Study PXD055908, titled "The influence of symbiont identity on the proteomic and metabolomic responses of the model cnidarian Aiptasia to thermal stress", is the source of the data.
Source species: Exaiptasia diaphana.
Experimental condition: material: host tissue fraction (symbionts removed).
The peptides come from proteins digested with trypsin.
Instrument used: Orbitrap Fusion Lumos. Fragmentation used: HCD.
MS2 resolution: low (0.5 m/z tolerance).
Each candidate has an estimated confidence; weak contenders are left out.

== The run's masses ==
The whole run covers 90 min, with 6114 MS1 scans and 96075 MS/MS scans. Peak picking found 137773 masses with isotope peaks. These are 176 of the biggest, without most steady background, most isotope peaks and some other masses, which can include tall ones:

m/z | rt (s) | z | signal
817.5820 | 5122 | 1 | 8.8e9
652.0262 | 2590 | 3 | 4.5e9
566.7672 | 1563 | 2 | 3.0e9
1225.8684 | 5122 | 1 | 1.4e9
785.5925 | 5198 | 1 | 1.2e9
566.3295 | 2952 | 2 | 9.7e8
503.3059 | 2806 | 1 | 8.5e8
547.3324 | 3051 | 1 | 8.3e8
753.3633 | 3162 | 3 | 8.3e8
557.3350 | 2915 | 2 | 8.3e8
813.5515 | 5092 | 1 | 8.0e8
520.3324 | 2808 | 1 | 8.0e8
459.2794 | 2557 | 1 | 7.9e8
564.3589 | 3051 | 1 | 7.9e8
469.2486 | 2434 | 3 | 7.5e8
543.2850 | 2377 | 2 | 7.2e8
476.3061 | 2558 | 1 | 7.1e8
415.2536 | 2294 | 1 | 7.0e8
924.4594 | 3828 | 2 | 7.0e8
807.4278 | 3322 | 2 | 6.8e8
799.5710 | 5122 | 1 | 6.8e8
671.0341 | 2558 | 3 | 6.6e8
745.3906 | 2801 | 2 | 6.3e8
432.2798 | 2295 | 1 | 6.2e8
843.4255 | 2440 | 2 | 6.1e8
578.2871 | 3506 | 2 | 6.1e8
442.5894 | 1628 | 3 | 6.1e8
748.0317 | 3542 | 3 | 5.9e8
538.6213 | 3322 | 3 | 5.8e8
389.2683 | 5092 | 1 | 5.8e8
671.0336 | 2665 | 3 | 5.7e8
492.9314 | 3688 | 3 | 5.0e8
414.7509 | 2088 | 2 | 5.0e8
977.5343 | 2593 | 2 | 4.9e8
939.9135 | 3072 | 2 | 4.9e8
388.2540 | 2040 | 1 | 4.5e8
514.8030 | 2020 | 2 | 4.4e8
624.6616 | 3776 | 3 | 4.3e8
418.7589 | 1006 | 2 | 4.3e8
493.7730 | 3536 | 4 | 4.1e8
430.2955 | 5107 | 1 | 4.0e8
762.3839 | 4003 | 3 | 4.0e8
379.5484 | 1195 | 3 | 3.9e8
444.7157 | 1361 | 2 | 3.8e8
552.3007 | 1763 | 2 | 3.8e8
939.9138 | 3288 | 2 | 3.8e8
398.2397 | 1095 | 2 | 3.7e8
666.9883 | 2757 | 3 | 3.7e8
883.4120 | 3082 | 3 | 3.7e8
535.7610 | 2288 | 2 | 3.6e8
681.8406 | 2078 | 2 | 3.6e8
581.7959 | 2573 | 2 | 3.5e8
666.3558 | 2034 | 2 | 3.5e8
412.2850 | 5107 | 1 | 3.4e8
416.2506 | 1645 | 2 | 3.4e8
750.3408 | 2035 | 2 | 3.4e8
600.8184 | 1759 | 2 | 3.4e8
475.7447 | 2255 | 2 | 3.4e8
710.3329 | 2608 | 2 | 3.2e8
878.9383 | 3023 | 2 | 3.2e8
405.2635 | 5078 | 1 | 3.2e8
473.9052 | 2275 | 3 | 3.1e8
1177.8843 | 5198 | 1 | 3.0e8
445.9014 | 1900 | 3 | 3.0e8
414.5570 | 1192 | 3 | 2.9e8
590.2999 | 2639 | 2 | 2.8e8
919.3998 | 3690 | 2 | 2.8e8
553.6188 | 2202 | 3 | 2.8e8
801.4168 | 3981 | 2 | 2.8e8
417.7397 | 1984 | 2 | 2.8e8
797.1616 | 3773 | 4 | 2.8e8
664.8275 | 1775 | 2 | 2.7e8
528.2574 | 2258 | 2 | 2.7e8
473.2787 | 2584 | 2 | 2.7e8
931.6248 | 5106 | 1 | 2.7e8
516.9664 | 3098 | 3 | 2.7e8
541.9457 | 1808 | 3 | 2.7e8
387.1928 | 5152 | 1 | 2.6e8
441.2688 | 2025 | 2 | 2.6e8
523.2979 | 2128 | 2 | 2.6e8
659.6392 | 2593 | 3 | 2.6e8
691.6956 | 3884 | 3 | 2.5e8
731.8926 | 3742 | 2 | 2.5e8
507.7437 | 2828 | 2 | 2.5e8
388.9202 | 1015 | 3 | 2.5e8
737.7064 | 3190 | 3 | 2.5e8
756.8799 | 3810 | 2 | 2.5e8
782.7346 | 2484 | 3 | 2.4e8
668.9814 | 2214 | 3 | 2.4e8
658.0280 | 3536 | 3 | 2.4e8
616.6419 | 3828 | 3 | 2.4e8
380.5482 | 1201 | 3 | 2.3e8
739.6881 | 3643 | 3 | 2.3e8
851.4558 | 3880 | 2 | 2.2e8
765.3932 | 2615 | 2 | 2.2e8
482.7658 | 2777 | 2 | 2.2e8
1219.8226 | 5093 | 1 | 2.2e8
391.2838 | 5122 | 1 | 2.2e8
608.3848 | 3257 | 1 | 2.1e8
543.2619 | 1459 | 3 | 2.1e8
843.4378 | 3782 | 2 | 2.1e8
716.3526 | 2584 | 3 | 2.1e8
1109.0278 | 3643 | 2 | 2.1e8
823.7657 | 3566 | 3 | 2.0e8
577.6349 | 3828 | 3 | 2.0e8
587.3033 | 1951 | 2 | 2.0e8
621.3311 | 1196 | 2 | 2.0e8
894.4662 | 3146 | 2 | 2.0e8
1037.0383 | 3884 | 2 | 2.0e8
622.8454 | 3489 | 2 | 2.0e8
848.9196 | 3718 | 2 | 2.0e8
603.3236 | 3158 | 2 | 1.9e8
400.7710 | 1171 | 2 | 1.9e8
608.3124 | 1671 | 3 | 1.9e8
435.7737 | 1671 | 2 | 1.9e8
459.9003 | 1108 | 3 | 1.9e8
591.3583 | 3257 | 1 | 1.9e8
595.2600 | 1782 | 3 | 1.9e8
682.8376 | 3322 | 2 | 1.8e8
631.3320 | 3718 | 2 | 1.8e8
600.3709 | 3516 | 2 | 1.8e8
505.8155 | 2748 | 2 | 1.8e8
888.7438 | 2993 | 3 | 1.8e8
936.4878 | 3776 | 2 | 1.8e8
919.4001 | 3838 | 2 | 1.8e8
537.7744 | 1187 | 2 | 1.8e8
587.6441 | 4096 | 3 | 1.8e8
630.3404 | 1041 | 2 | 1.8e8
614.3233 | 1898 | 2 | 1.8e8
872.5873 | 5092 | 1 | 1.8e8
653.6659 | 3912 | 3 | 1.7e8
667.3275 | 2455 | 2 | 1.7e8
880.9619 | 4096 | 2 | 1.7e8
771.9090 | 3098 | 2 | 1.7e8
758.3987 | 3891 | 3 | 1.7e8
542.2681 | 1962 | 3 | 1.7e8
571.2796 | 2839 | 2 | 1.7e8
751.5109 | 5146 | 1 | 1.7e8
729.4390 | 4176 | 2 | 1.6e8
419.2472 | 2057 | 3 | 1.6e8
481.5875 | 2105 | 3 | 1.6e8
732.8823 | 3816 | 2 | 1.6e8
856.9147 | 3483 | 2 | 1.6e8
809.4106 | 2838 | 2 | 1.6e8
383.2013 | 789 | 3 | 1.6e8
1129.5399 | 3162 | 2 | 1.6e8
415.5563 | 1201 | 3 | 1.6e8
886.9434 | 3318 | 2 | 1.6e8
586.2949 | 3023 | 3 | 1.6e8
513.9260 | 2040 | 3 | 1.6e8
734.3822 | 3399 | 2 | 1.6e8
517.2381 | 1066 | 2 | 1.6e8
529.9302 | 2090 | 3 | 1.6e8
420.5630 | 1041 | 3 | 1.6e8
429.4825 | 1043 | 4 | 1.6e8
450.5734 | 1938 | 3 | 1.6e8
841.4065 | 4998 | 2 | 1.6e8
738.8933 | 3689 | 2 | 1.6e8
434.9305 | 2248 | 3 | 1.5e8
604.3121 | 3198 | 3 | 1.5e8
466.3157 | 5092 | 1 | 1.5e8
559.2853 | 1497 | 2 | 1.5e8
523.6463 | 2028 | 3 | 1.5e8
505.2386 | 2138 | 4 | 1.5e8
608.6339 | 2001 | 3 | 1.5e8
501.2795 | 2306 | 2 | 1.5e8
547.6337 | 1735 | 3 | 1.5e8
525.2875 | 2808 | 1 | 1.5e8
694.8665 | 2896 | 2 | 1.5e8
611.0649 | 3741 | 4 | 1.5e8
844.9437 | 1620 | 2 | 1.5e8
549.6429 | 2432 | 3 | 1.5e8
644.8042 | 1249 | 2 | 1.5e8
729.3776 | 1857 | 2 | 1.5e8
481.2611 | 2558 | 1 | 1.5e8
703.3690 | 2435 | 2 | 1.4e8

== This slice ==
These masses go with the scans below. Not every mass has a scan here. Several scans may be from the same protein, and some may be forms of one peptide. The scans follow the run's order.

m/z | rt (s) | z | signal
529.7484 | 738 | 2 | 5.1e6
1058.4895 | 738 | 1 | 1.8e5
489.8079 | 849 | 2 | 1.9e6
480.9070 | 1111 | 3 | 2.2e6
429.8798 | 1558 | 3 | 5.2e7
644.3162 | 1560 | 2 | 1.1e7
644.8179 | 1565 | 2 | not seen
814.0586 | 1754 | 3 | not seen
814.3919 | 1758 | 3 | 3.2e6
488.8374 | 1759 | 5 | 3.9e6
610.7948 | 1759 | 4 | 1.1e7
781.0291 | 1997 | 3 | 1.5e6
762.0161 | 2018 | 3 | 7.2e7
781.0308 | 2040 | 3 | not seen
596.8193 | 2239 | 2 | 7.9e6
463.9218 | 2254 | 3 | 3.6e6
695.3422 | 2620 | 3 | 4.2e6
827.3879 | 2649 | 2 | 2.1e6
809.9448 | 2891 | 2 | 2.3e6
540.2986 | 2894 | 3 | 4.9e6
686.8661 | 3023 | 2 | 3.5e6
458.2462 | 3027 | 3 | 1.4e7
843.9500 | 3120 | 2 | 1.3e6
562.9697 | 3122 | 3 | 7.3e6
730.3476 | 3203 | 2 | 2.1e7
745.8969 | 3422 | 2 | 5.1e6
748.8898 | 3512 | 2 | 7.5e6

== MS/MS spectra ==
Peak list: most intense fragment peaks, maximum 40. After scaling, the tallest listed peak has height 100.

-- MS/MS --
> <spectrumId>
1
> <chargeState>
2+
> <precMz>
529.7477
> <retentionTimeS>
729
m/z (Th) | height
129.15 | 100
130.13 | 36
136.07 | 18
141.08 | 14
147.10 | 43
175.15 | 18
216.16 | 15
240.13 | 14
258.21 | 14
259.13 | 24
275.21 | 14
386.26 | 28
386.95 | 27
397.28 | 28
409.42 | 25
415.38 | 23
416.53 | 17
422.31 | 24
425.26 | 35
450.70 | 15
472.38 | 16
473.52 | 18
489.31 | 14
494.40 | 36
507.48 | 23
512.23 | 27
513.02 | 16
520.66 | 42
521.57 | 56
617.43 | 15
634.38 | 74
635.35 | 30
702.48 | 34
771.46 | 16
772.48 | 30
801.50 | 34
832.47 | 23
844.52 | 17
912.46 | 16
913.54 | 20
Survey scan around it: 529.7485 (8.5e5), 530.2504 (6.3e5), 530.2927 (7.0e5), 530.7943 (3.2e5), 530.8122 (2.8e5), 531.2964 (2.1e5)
Sequence: ASEHPDFQK (prob. 0.99)
Protein: Arginine kinase (A0A913WVJ4)
Explained peaks:
- 129.15: y1-H2O
- 634.38: y5
- 147.10: y1
- 520.66: p-H2O++
- 494.40: y8++
- 425.26: b4
- 635.35: y5 isotope
- 386.26: y6++
- 397.28: a4
- 422.31: y3
- 912.46: b8
- 771.46: y6
- 617.43: y5-NH3
- 450.70: y7++
- 275.21: y2
- 141.08: b2-H2O
- 258.21: y2-NH3

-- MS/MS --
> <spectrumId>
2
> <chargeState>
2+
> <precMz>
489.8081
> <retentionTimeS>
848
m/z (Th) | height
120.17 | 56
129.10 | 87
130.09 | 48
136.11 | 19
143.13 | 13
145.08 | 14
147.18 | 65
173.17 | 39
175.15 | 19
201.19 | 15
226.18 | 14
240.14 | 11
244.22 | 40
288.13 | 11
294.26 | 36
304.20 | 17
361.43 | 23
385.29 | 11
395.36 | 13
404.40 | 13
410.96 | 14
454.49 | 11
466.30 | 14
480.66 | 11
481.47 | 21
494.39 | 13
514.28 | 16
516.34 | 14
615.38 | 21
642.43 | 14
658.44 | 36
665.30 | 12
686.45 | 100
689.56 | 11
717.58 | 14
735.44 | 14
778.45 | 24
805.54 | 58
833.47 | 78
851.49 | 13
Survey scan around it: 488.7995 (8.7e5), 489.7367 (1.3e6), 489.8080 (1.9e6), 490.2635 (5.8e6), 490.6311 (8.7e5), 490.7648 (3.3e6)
Sequence: ASVHVKIPK (prob. 0.95)
Protein: Arginine kinase (A0A913WVJ4)
Explained peaks:
- 129.10: y1-H2O
- 147.18: y1
- 244.22: y2
- 361.43: y6++
- 410.96: y7++
- 735.44: b7
- 226.18: y2-H2O
- 717.58: b7-H2O
- 494.39: b5
- 395.36: b4
- 480.66: p-H2O++
- 454.49: y8++
- 240.14: b3-H2O

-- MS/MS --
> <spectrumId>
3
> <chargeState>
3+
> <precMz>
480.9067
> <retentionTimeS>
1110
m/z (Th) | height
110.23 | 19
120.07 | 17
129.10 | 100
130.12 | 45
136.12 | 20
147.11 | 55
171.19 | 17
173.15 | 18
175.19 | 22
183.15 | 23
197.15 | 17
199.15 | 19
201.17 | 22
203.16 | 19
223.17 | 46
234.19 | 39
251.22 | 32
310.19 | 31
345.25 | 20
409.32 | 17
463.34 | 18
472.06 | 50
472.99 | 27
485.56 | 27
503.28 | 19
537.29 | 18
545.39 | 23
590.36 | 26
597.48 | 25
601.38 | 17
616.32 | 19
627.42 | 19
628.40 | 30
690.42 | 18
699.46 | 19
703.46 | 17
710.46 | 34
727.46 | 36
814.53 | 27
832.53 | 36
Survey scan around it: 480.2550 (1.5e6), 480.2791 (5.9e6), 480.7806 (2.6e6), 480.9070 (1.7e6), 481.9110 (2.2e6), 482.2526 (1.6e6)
Sequence: none found

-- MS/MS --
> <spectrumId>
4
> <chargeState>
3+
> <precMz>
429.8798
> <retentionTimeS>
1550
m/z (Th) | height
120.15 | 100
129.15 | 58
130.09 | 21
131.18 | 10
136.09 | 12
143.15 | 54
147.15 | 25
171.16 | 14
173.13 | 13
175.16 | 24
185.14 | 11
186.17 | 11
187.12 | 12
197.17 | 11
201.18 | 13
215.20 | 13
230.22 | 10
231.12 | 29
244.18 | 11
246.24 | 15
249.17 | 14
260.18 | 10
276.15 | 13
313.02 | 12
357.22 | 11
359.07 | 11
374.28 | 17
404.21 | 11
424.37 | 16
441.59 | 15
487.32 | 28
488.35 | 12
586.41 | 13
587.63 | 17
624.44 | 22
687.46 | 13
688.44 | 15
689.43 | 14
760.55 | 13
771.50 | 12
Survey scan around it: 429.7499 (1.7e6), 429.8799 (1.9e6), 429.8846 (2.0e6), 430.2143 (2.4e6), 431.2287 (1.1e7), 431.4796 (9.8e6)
Sequence: IC[+57.0215]DQFHIQAR (prob. 0.99)
Protein: Arginine kinase (A0A913WVJ4)
Explained peaks:
- 120.15: immonium F
- 487.32: y4
- 175.16: y1
- 624.44: y5
- 374.28: y3
- 246.24: y2
- 771.50: y6
- 488.35: y4 isotope
- 313.02: y5++
- 244.18: y4++
- 357.22: y3-NH3

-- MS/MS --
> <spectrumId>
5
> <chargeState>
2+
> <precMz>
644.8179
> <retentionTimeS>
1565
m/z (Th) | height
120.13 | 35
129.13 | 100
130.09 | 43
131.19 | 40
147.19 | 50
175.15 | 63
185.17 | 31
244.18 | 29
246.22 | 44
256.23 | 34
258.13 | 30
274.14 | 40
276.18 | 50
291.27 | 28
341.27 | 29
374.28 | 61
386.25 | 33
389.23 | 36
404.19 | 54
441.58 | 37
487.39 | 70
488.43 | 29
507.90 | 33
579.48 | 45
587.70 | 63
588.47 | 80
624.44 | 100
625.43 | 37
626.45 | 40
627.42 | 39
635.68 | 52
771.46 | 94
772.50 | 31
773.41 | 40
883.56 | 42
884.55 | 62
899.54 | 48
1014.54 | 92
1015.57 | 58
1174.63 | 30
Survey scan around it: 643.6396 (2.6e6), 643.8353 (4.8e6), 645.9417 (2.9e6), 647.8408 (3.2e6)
Sequence: IC[+57.0215]DQFHIQAR as its M+1 isotope (prob. 0.99)
Protein: Arginine kinase (A0A913WVJ4)
Explained peaks:
- 624.44: y5
- 771.46: y6
- 1014.54: y8
- 487.39: y4
- 175.15: y1
- 374.28: y3
- 1015.57: y8 isotope
- 635.68: p-H2O++
- 899.54: y7
- 246.22: y2 or a2
- 274.14: b2
- 625.43: y5 isotope
- 389.23: b3
- 120.13: immonium F
- 256.23: b2-H2O
- 386.25: y6++
- 507.90: y8++
- 772.50: y6 isotope
- 1174.63: y9
- 488.43: y4 isotope

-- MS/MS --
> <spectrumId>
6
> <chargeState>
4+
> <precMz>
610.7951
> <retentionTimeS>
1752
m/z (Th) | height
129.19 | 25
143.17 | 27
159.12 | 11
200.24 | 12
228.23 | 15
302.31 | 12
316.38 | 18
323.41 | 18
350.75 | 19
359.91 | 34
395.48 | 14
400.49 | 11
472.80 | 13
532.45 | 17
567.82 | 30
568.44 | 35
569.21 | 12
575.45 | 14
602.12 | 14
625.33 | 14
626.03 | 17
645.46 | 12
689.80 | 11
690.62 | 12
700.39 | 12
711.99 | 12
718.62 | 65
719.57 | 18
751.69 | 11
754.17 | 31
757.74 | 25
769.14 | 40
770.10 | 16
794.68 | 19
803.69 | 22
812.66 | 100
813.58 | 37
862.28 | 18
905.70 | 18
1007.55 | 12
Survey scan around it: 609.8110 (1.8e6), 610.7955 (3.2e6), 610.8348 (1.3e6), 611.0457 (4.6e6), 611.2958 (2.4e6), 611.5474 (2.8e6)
Sequence: GIHGEHSVSTGEDAGVFDISNRR (prob. 0.99)
Protein: Arginine kinase (A0A913WVJ4)
Explained peaks:
- 812.66: y15++
- 718.62: y13++
- 769.14: y14++
- 359.91: b7++
- 567.82: y10++
- 143.17: a2
- 323.41: y5++
- 862.28: y16++
- 316.38: b6++
- 905.70: y17++
- 532.45: y4 or y9++
- 625.33: y11++
- 700.39: b7-H2O
- 711.99: y20+++
- 645.46: y5
- 689.80: y12++ or b14++

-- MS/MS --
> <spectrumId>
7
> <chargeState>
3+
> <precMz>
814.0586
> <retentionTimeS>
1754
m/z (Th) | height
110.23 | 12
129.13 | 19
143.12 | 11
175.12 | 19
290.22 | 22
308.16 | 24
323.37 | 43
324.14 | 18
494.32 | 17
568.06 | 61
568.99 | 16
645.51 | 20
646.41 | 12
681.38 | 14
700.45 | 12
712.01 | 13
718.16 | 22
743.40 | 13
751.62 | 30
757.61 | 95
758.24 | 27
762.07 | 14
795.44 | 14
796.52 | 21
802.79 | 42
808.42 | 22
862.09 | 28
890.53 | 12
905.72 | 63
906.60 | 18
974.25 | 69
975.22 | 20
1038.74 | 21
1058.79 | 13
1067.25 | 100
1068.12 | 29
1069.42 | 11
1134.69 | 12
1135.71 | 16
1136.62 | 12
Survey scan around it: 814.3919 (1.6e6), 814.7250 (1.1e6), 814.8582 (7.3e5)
The same neutral mass as scan 6, in a different charge state and at about the same time. Recurring here: that scan's y5, y5++, y10++, y16++, y17++ and y20+++.
Sequence: GIHGEHSVSTGEDAGVFDISNRR (prob. 0.90)
Protein: Arginine kinase (A0A913WVJ4)
Explained peaks:
- 1067.25: y20++
- 757.61: y21+++
- 974.25: y18++
- 905.72: y17++
- 568.06: y10++
- 323.37: y5++
- 862.09: y16++
- 308.16: b3
- 290.22: b3-H2O
- 808.42: p-H2O+++
- 1038.74: y19++
- 645.51: y5
- 175.12: y1
- 494.32: b5
- 1135.71: y21++
- 795.44: y22+++
- 743.40: y6-NH3
- 712.01: y20+++
- 110.23: immonium H
- 700.45: b7-H2O
- 1134.69: y10
- 890.53: y7-NH3
- 143.12: a2

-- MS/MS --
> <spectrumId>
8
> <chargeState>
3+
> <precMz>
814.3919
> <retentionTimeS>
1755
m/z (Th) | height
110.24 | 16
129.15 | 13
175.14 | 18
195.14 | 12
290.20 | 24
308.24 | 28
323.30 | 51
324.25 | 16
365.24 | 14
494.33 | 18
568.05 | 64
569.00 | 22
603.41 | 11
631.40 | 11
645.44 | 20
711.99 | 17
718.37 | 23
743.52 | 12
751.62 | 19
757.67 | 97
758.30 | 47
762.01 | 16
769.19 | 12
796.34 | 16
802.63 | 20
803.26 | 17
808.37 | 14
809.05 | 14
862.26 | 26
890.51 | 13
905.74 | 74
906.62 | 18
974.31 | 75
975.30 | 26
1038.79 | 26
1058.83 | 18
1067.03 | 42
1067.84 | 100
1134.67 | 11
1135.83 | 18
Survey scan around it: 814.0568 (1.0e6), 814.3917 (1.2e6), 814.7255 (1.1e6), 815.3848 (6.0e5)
Sequence: GIHGEHSVSTGEDAGVFDISNRR as its M+1 isotope (prob. 0.90)
Protein: Arginine kinase (A0A913WVJ4)
Explained peaks:
- 757.67: y21+++
- 974.31: y18++
- 905.74: y17++
- 568.05: y10++
- 323.30: y5++
- 1067.03: y20++
- 308.24: b3
- 862.26: y16++
- 1038.79: y19++
- 290.20: b3-H2O
- 718.37: b7 or y13++
- 645.44: y5
- 175.14: y1
- 494.33: b5
- 1135.83: y21++
- 711.99: y20+++
- 110.24: immonium H
- 808.37: p-H2O+++
- 365.24: b4
- 890.51: y7-NH3
- 769.19: y14++
- 743.52: y6-NH3
- 1134.67: y10
- 631.40: b6

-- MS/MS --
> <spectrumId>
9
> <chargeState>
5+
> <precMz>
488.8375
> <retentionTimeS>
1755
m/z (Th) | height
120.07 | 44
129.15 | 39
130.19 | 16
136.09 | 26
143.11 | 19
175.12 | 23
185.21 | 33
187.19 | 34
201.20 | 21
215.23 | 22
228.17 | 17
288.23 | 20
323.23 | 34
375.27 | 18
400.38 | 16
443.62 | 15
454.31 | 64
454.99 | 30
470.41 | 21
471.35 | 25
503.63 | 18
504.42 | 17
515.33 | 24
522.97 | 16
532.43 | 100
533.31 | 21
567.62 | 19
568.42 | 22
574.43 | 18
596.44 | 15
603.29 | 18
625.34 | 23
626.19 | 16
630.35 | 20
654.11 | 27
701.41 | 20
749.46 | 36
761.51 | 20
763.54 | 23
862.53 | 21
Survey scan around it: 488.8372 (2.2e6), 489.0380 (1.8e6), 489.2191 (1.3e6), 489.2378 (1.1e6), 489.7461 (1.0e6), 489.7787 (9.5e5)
Sequence: GIHGEHSVSTGEDAGVFDISNRR (prob. 0.90)
Protein: Arginine kinase (A0A913WVJ4)
Explained peaks:
- 532.43: y4
- 120.07: immonium F
- 323.23: y5++
- 654.11: b13++
- 515.33: y4-NH3
- 625.34: y11++
- 175.12: y1
- 533.31: y4 isotope
- 143.11: a2
- 603.29: a6
- 503.63: b10++ or y8++
- 522.97: b11-H2O++
- 596.44: b12++

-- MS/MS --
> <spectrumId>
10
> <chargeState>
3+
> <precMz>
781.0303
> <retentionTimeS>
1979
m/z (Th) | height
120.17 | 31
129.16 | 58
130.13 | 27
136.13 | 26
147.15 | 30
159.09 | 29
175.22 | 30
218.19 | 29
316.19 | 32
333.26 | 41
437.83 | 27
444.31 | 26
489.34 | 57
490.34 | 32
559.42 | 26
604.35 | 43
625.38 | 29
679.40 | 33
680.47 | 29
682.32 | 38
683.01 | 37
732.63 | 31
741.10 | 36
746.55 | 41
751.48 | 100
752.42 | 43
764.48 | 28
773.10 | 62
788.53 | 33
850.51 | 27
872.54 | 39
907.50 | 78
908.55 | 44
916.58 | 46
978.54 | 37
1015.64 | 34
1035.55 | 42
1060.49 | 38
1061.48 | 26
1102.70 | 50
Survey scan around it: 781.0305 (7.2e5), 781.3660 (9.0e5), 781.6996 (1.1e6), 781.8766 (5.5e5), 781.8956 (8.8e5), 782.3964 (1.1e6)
Sequence: GIH[+57.0215]GEHSVSTGEDAGVFDISNR (prob. 0.15); GIHGEH[+57.0215]SVSTGEDAGVFDISNR (prob. 0.15)
Protein: Arginine kinase (A0A913WVJ4), if the peptide is right
Explained peaks under the best match:
- 751.48: y6
- 907.50: y8
- 489.34: y4
- 908.55: y8 isotope
- 752.42: y6 isotope
- 604.35: y5
- 746.55: b15++
- 682.32: b13++
- 978.54: y9
- 120.17: immonium F
- 175.22: y1
- 850.51: y7
- 437.83: b8++

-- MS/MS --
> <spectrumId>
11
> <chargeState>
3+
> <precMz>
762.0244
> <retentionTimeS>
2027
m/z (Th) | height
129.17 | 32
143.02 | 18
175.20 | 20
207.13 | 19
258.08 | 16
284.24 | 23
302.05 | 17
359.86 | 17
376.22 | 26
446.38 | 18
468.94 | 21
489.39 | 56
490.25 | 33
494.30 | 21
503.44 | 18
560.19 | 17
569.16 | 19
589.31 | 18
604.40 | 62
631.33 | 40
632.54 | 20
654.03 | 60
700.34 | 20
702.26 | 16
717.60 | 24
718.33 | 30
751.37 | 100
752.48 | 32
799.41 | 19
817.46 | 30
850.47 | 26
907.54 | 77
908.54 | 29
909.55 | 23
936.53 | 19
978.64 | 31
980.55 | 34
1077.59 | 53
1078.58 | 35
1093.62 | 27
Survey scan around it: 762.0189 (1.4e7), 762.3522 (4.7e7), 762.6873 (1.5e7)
Relative to scan 9, this peptide measures about 156.10 Da lighter. Shared peaks include that scan's b13++ and y1. Moved by the same mass: scan 9's y4 to 376.22 (y3 here).
Sequence: GIHGEHSVSTGEDAGVFDISNR (prob. 0.99)
Protein: Arginine kinase (A0A913WVJ4)
Explained peaks:
- 751.37: y6
- 907.54: y8
- 604.40: y5
- 654.03: b13++
- 489.39: y4
- 631.33: b6
- 752.48: y6 isotope
- 978.64: y9
- 817.46: b8
- 908.54: y8 isotope
- 1093.62: y10
- 376.22: y3
- 850.47: y7
- 494.30: b5
- 700.34: b7-H2O
- 175.20: y1
- 799.41: b8-H2O
- 503.44: b10++
- 359.86: b7++

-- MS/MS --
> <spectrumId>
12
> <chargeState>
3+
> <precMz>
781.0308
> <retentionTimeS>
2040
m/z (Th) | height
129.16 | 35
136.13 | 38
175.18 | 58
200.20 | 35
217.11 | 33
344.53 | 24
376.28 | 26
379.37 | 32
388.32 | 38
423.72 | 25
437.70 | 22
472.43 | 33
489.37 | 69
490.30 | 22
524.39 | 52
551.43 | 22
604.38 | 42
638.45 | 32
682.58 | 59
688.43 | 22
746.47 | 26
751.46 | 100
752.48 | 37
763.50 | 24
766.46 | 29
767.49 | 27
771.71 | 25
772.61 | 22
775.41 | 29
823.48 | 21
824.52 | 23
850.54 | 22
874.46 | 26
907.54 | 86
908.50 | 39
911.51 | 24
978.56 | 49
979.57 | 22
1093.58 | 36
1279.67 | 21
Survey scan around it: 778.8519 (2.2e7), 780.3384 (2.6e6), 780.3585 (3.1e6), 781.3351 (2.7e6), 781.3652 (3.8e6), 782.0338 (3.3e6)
Sequence: [+57.0215]-GIHGEHSVSTGEDAGVFDISNR (prob. 0.30); GIH[+57.0215]GEHSVSTGEDAGVFDISNR (prob. 0.25); GIHGEH[+57.0215]SVSTGEDAGVFDISNR (prob. 0.10)
Protein: Arginine kinase (A0A913WVJ4), if the peptide is right
Explained peaks under the best match:
- 751.46: y6
- 907.54: y8
- 489.37: y4
- 682.58: b13++
- 175.18: y1
- 978.56: y9
- 604.38: y5
- 908.50: y8 isotope
- 388.32: b7++
- 752.48: y6 isotope
- 1093.58: y10
- 200.20: a2
- 775.41: b7
- 746.47: b15++
- 874.46: b8
- 376.28: y3
- 344.53: b6++
- 850.54: y7
- 979.57: y9 isotope
- 551.43: b11-H2O++ or b5
- 437.70: b8++
- 490.30: y4 isotope
- 688.43: b6
- 1279.67: y12

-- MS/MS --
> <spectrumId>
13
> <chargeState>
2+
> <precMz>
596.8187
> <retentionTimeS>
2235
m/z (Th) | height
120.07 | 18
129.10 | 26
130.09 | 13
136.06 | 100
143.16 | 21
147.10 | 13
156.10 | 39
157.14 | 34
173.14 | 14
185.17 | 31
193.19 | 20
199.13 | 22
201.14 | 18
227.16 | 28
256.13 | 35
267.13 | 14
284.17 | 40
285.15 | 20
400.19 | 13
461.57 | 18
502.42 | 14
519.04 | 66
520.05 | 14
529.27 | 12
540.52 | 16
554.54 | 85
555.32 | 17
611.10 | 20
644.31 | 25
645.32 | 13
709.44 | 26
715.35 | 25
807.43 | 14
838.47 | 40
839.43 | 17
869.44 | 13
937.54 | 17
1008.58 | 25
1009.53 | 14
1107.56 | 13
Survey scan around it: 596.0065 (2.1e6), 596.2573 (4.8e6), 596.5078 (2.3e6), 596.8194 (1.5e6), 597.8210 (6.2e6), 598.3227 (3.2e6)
Sequence: ALAVETFTANR (prob. 0.99)
Protein: Leukotriene A(4) hydrolase (A0A913X2L6)
Explained peaks:
- 838.47: y7
- 256.13: b3
- 185.17: b2
- 709.44: y6
- 1008.58: y9
- 120.07: immonium F
- 839.43: y7 isotope
- 937.54: y8
- 1009.53: y9 isotope

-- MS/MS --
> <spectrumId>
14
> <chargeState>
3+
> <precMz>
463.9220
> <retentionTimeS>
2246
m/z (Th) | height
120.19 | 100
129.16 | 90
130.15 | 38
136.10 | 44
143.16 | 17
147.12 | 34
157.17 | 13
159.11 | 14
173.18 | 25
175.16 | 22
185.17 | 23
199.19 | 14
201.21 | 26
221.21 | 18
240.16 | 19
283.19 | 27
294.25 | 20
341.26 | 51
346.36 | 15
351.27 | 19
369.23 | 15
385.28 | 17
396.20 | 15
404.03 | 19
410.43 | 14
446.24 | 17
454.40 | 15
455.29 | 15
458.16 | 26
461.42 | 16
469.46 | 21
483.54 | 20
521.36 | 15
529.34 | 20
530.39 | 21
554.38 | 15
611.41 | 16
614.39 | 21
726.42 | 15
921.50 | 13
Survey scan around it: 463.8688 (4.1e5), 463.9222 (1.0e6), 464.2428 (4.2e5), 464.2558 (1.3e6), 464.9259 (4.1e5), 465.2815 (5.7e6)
Sequence: QKLVDDHFLFK (prob. 0.99)
Protein: Arginine kinase (A0A913WVJ4)
Explained peaks:
- 120.19: immonium F
- 129.16: b2++ or y1-H2O
- 341.26: y8+++ or b6-H2O++
- 147.12: y1
- 458.16: p-H2O+++
- 469.46: b4
- 483.54: b8-H2O++
- 294.25: y2
- 240.16: b2-NH3
- 404.03: y6++
- 461.42: y7++
- 346.36: y5++
- 554.38: y4
- 921.50: y7

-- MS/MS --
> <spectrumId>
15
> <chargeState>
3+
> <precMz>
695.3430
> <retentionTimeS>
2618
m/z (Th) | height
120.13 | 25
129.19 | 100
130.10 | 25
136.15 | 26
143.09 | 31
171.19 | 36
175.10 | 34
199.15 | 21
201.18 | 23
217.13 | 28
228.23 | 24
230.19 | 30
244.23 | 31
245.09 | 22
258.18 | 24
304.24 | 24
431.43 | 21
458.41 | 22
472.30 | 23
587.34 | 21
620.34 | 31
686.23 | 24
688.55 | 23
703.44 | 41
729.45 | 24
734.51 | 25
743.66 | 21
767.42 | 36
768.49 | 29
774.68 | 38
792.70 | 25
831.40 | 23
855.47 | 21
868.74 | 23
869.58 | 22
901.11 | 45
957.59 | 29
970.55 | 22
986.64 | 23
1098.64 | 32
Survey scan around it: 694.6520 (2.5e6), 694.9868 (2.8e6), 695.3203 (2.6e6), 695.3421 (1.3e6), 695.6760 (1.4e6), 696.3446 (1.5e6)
Sequence: LGLSEVQC[+57.0215]VQDM[+15.9949]YNGVKK (prob. 0.90)
Protein: Arginine kinase (A0A913WVJ4)
Explained peaks:
- 129.19: y1-H2O
- 901.11: y15++
- 171.19: b2
- 1098.64: y9
- 143.09: a2
- 957.59: y16++
- 136.15: immonium Y
- 792.70: y13++
- 734.51: y12-H2O++
- 258.18: y2-NH3
- 472.30: a5
- 970.55: y8
- 431.43: y4
- 855.47: y7
- 743.66: y12++

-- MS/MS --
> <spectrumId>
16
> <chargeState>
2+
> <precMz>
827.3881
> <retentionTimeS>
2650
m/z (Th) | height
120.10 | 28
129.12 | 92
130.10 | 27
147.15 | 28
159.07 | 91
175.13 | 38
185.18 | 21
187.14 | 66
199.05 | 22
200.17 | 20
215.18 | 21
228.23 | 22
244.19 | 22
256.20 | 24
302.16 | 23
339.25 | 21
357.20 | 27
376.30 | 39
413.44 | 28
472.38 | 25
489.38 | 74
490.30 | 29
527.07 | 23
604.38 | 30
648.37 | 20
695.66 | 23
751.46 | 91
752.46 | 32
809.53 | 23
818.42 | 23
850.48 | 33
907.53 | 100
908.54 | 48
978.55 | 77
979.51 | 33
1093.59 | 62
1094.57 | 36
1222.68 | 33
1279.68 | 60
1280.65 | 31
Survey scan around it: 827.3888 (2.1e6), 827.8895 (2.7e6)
Against scan 11, the neutral mass is about 630.29 Da lighter. Shared peaks include that scan's y3, y4, y5, y6, y7, y8, y9 and y10. Moved by the same mass: scan 11's b8 to 187.14 (b2 here).
Sequence: SVSTGEDAGVFDISNR (prob. 0.99)
Protein: Arginine kinase (A0A913WVJ4)
Explained peaks:
- 907.53: y8
- 751.46: y6
- 159.07: a2
- 978.55: y9
- 489.38: y4
- 187.14: b2
- 1093.59: y10
- 1279.68: y12
- 908.54: y8 isotope
- 376.30: y3
- 175.13: y1
- 1094.57: y10 isotope
- 979.51: y9 isotope
- 850.48: y7
- 1222.68: y11
- 752.46: y6 isotope
- 1280.65: y12 isotope
- 604.38: y5
- 490.30: y4 isotope
- 120.10: immonium F
- 357.20: b4-H2O
- 472.38: y4-NH3
- 256.20: b3-H2O
- 818.42: p-H2O++
- 648.37: a7

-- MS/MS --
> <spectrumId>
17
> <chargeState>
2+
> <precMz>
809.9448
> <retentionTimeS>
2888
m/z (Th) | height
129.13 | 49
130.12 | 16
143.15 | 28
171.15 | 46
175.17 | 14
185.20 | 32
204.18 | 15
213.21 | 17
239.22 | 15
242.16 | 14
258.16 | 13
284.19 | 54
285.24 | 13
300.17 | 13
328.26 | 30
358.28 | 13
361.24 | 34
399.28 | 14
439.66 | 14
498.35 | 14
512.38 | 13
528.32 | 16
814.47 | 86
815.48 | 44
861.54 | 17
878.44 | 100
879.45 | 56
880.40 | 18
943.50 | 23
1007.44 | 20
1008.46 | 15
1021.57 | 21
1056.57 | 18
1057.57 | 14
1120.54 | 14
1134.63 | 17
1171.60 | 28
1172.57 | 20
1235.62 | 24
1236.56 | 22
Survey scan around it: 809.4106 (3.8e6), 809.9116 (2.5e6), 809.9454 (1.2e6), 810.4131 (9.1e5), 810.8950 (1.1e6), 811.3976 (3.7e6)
Sequence: KVTGVLC[+57.0215]SLTGDLAGK (prob. 0.90)
Protein: Arginine kinase (A0A913WVJ4)
Explained peaks:
- 129.13: y1-H2O
- 1021.57: y10
- 1134.63: y11
- 861.54: y9
- 204.18: y2
- 258.16: y3-NH3
- 358.28: a4

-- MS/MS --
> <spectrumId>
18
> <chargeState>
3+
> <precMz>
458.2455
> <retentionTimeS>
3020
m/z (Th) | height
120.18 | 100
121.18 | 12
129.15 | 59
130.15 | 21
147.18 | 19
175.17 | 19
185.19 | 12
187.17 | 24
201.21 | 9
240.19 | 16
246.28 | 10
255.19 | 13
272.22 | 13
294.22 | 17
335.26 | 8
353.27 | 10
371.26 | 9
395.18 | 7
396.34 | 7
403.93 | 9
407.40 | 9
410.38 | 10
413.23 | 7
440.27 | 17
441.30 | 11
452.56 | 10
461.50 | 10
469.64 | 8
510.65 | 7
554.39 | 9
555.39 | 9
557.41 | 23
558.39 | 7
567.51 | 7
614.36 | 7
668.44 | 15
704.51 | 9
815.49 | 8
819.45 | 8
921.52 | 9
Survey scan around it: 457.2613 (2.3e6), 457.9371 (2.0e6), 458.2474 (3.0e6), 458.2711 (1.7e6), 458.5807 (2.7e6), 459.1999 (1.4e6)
Compared with scan 14, the neutral mass is about 17.03 Da lighter. The peaks in common include scan 14's y1, y2, y4, y6++, y7 and y7++.
Sequence: [-17.0265]-QKLVDDHFLFK (prob. 0.99)
Protein: Arginine kinase (A0A913WVJ4)
Explained peaks:
- 120.18: immonium F
- 129.15: y1-H2O
- 147.18: y1
- 294.22: y2
- 240.19: b2
- 353.27: b3
- 461.50: y7++
- 410.38: b7++
- 403.93: y6++
- 554.39: y4
- 921.52: y7
- 407.40: y3
- 335.26: b3-H2O
- 819.45: b7
- 510.65: y8++

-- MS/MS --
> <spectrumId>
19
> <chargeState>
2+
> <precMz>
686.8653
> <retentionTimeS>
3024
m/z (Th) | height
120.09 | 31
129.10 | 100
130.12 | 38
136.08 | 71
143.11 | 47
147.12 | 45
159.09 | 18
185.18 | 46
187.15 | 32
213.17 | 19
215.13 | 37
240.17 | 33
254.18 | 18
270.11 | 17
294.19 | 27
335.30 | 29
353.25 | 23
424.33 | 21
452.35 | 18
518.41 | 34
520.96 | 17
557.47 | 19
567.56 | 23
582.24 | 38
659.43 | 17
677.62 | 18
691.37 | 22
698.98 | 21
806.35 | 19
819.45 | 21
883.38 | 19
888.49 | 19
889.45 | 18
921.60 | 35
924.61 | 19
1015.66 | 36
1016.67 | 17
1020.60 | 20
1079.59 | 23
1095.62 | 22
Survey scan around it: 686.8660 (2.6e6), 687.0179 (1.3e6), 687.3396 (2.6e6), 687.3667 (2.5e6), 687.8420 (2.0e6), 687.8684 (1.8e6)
The same neutral mass as scan 18, at another charge and at about the same time. Shared peaks include scan 18's b2, b3, b7, y1, y2 and y7.
Sequence: [-17.0265]-QKLVDDHFLFK (prob. 0.99)
Protein: Arginine kinase (A0A913WVJ4)
Explained peaks:
- 129.10: y1-H2O
- 147.12: y1
- 921.60: y7
- 240.17: b2
- 120.09: immonium F
- 335.30: b3-H2O
- 294.19: y2
- 353.25: b3
- 567.56: y9++
- 1079.59: b9
- 691.37: y5
- 424.33: a4
- 819.45: b7
- 1020.60: y8
- 806.35: y6
- 452.35: b4

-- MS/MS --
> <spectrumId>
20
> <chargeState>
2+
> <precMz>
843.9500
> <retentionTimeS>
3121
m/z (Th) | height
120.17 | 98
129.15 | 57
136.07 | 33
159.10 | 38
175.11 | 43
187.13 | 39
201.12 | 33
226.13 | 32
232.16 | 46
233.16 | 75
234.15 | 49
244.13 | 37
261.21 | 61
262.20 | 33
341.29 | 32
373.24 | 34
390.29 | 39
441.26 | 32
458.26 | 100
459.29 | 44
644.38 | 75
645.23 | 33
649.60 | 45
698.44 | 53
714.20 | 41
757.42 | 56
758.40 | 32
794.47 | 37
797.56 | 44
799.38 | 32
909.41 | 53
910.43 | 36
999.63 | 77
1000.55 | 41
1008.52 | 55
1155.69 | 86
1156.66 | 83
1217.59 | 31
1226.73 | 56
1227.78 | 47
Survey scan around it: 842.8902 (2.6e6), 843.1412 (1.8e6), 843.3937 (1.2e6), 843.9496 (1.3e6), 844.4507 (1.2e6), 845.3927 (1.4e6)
Sequence: FLEAAGVNKLWPEGR (prob. 0.99)
Protein: Arginine kinase (A0A913WVJ4)
Explained peaks:
- 458.26: y4
- 1155.69: y10
- 999.63: y8
- 233.16: a2
- 644.38: y5
- 261.21: b2
- 757.42: y6
- 1226.73: y11
- 1227.78: y11 isotope
- 232.16: y2
- 649.60: y12++
- 175.11: y1
- 714.20: y13++
- 1000.55: y8 isotope
- 390.29: b3
- 159.10: immonium W
- 645.23: y5 isotope
- 758.40: y6 isotope

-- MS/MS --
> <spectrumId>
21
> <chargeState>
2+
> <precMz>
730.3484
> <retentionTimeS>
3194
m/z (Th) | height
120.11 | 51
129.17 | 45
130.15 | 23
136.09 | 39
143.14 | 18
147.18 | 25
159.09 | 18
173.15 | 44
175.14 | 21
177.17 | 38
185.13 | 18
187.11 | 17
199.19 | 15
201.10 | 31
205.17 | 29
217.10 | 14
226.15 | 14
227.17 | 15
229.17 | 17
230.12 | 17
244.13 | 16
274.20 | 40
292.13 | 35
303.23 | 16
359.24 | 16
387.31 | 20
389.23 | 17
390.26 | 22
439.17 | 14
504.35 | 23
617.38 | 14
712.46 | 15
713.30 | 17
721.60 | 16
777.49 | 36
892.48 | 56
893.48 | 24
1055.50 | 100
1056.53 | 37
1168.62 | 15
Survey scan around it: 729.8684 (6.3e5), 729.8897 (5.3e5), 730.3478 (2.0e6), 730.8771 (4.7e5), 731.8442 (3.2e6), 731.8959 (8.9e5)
Sequence: GFSIYDC[+57.0215]INSGVK (prob. 0.99)
Protein: Arginine kinase (A0A913WVJ4)
Explained peaks:
- 1055.50: y9
- 892.48: y8
- 120.11: immonium F
- 129.17: y1-H2O
- 274.20: b3-H2O
- 136.09: immonium Y
- 177.17: a2
- 1056.53: y9 isotope
- 777.49: y7
- 292.13: b3
- 205.17: b2
- 147.18: y1
- 893.48: y8 isotope
- 504.35: y5
- 390.26: y4
- 387.31: b4-H2O
- 229.17: y2-NH3
- 187.11: b2-H2O
- 389.23: y7++
- 721.60: p-H2O++
- 303.23: y3
- 1168.62: y10
- 617.38: y6

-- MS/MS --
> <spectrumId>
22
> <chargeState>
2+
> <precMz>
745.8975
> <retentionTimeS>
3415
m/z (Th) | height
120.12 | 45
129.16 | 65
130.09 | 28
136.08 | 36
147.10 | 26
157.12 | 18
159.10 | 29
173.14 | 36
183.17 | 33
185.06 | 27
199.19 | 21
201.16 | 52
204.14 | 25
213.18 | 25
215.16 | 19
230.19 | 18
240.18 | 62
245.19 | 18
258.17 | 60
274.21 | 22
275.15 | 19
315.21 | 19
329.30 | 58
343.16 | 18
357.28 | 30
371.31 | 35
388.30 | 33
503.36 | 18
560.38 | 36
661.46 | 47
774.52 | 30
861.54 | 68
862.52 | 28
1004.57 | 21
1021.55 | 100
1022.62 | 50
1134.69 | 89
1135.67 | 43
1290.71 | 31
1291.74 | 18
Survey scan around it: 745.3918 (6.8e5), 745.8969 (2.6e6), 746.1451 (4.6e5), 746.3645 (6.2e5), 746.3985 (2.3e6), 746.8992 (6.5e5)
Relative to scan 17, the neutral mass is about 128.09 Da lighter. Shared peaks include that scan's y2, y9, y10 and y11.
Sequence: VTGVLC[+57.0215]SLTGDLAGK (prob. 0.99)
Protein: Arginine kinase (A0A913WVJ4)
Explained peaks:
- 1021.55: y10
- 1134.69: y11
- 861.54: y9
- 129.16: y1-H2O
- 240.18: b3-H2O
- 258.17: b3
- 329.30: a4
- 201.16: b2
- 1022.62: y10 isotope
- 661.46: y7
- 1135.67: y11 isotope
- 173.14: a2
- 560.38: y6
- 371.31: y4-NH3
- 388.30: y4
- 183.17: b2-H2O
- 1290.71: y13
- 357.28: b4
- 774.52: y8
- 862.52: y9 isotope
- 147.10: y1
- 204.14: y2
- 1004.57: y10-NH3
- 503.36: y5
- 1291.74: y13 isotope
- 230.19: a3

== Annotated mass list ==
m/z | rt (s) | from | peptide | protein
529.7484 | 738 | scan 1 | ASEHPDFQK | Arginine kinase (A0A913WVJ4)
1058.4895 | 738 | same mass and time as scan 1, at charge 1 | ASEHPDFQK | Arginine kinase (A0A913WVJ4)
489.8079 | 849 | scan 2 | ASVHVKIPK | Arginine kinase (A0A913WVJ4)
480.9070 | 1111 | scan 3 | not assigned | -
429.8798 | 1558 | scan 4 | IC[+57.0215]DQFHIQAR | Arginine kinase (A0A913WVJ4)
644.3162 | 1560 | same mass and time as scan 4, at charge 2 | IC[+57.0215]DQFHIQAR | Arginine kinase (A0A913WVJ4)
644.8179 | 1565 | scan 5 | IC[+57.0215]DQFHIQAR as its M+1 isotope | Arginine kinase (A0A913WVJ4)
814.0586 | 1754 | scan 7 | GIHGEHSVSTGEDAGVFDISNRR | Arginine kinase (A0A913WVJ4)
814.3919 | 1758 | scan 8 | GIHGEHSVSTGEDAGVFDISNRR as its M+1 isotope | Arginine kinase (A0A913WVJ4)
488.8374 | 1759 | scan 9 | GIHGEHSVSTGEDAGVFDISNRR | Arginine kinase (A0A913WVJ4)
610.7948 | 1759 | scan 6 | GIHGEHSVSTGEDAGVFDISNRR | Arginine kinase (A0A913WVJ4)
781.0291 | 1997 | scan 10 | GIH[+57.0215]GEHSVSTGEDAGVFDISNR (only a guess) | Arginine kinase (A0A913WVJ4), if the peptide is right
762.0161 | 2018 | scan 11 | GIHGEHSVSTGEDAGVFDISNR | Arginine kinase (A0A913WVJ4)
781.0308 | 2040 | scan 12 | [+57.0215]-GIHGEHSVSTGEDAGVFDISNR (only a guess) | Arginine kinase (A0A913WVJ4), if the peptide is right
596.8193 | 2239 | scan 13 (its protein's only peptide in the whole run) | ALAVETFTANR | Leukotriene A(4) hydrolase (A0A913X2L6) (rests on one peptide)
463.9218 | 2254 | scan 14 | QKLVDDHFLFK | Arginine kinase (A0A913WVJ4)
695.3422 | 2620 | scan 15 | LGLSEVQC[+57.0215]VQDM[+15.9949]YNGVKK | Arginine kinase (A0A913WVJ4)
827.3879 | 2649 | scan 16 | SVSTGEDAGVFDISNR | Arginine kinase (A0A913WVJ4)
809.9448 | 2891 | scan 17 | KVTGVLC[+57.0215]SLTGDLAGK | Arginine kinase (A0A913WVJ4)
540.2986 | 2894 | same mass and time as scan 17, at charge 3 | KVTGVLC[+57.0215]SLTGDLAGK | Arginine kinase (A0A913WVJ4)
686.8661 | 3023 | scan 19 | [-17.0265]-QKLVDDHFLFK | Arginine kinase (A0A913WVJ4)
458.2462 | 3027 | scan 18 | [-17.0265]-QKLVDDHFLFK | Arginine kinase (A0A913WVJ4)
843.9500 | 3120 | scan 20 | FLEAAGVNKLWPEGR | Arginine kinase (A0A913WVJ4)
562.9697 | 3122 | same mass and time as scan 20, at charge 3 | FLEAAGVNKLWPEGR | Arginine kinase (A0A913WVJ4)
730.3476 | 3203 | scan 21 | GFSIYDC[+57.0215]INSGVK | Arginine kinase (A0A913WVJ4)
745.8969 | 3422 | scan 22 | VTGVLC[+57.0215]SLTGDLAGK | Arginine kinase (A0A913WVJ4)
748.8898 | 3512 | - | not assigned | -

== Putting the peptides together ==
- Scans 1, 2, 4, 5, 6, 7, 8, 9, 11, 14, 15, 16, 17, 18, 19, 20, 21 and 22: 12 peptides of Arginine kinase (A0A913WVJ4). These scans cover residues 403-415, 507-522, 535-545, 550-564, 637-687 and 689-706 of its 713 residues. Scans 10 and 12 may belong here too.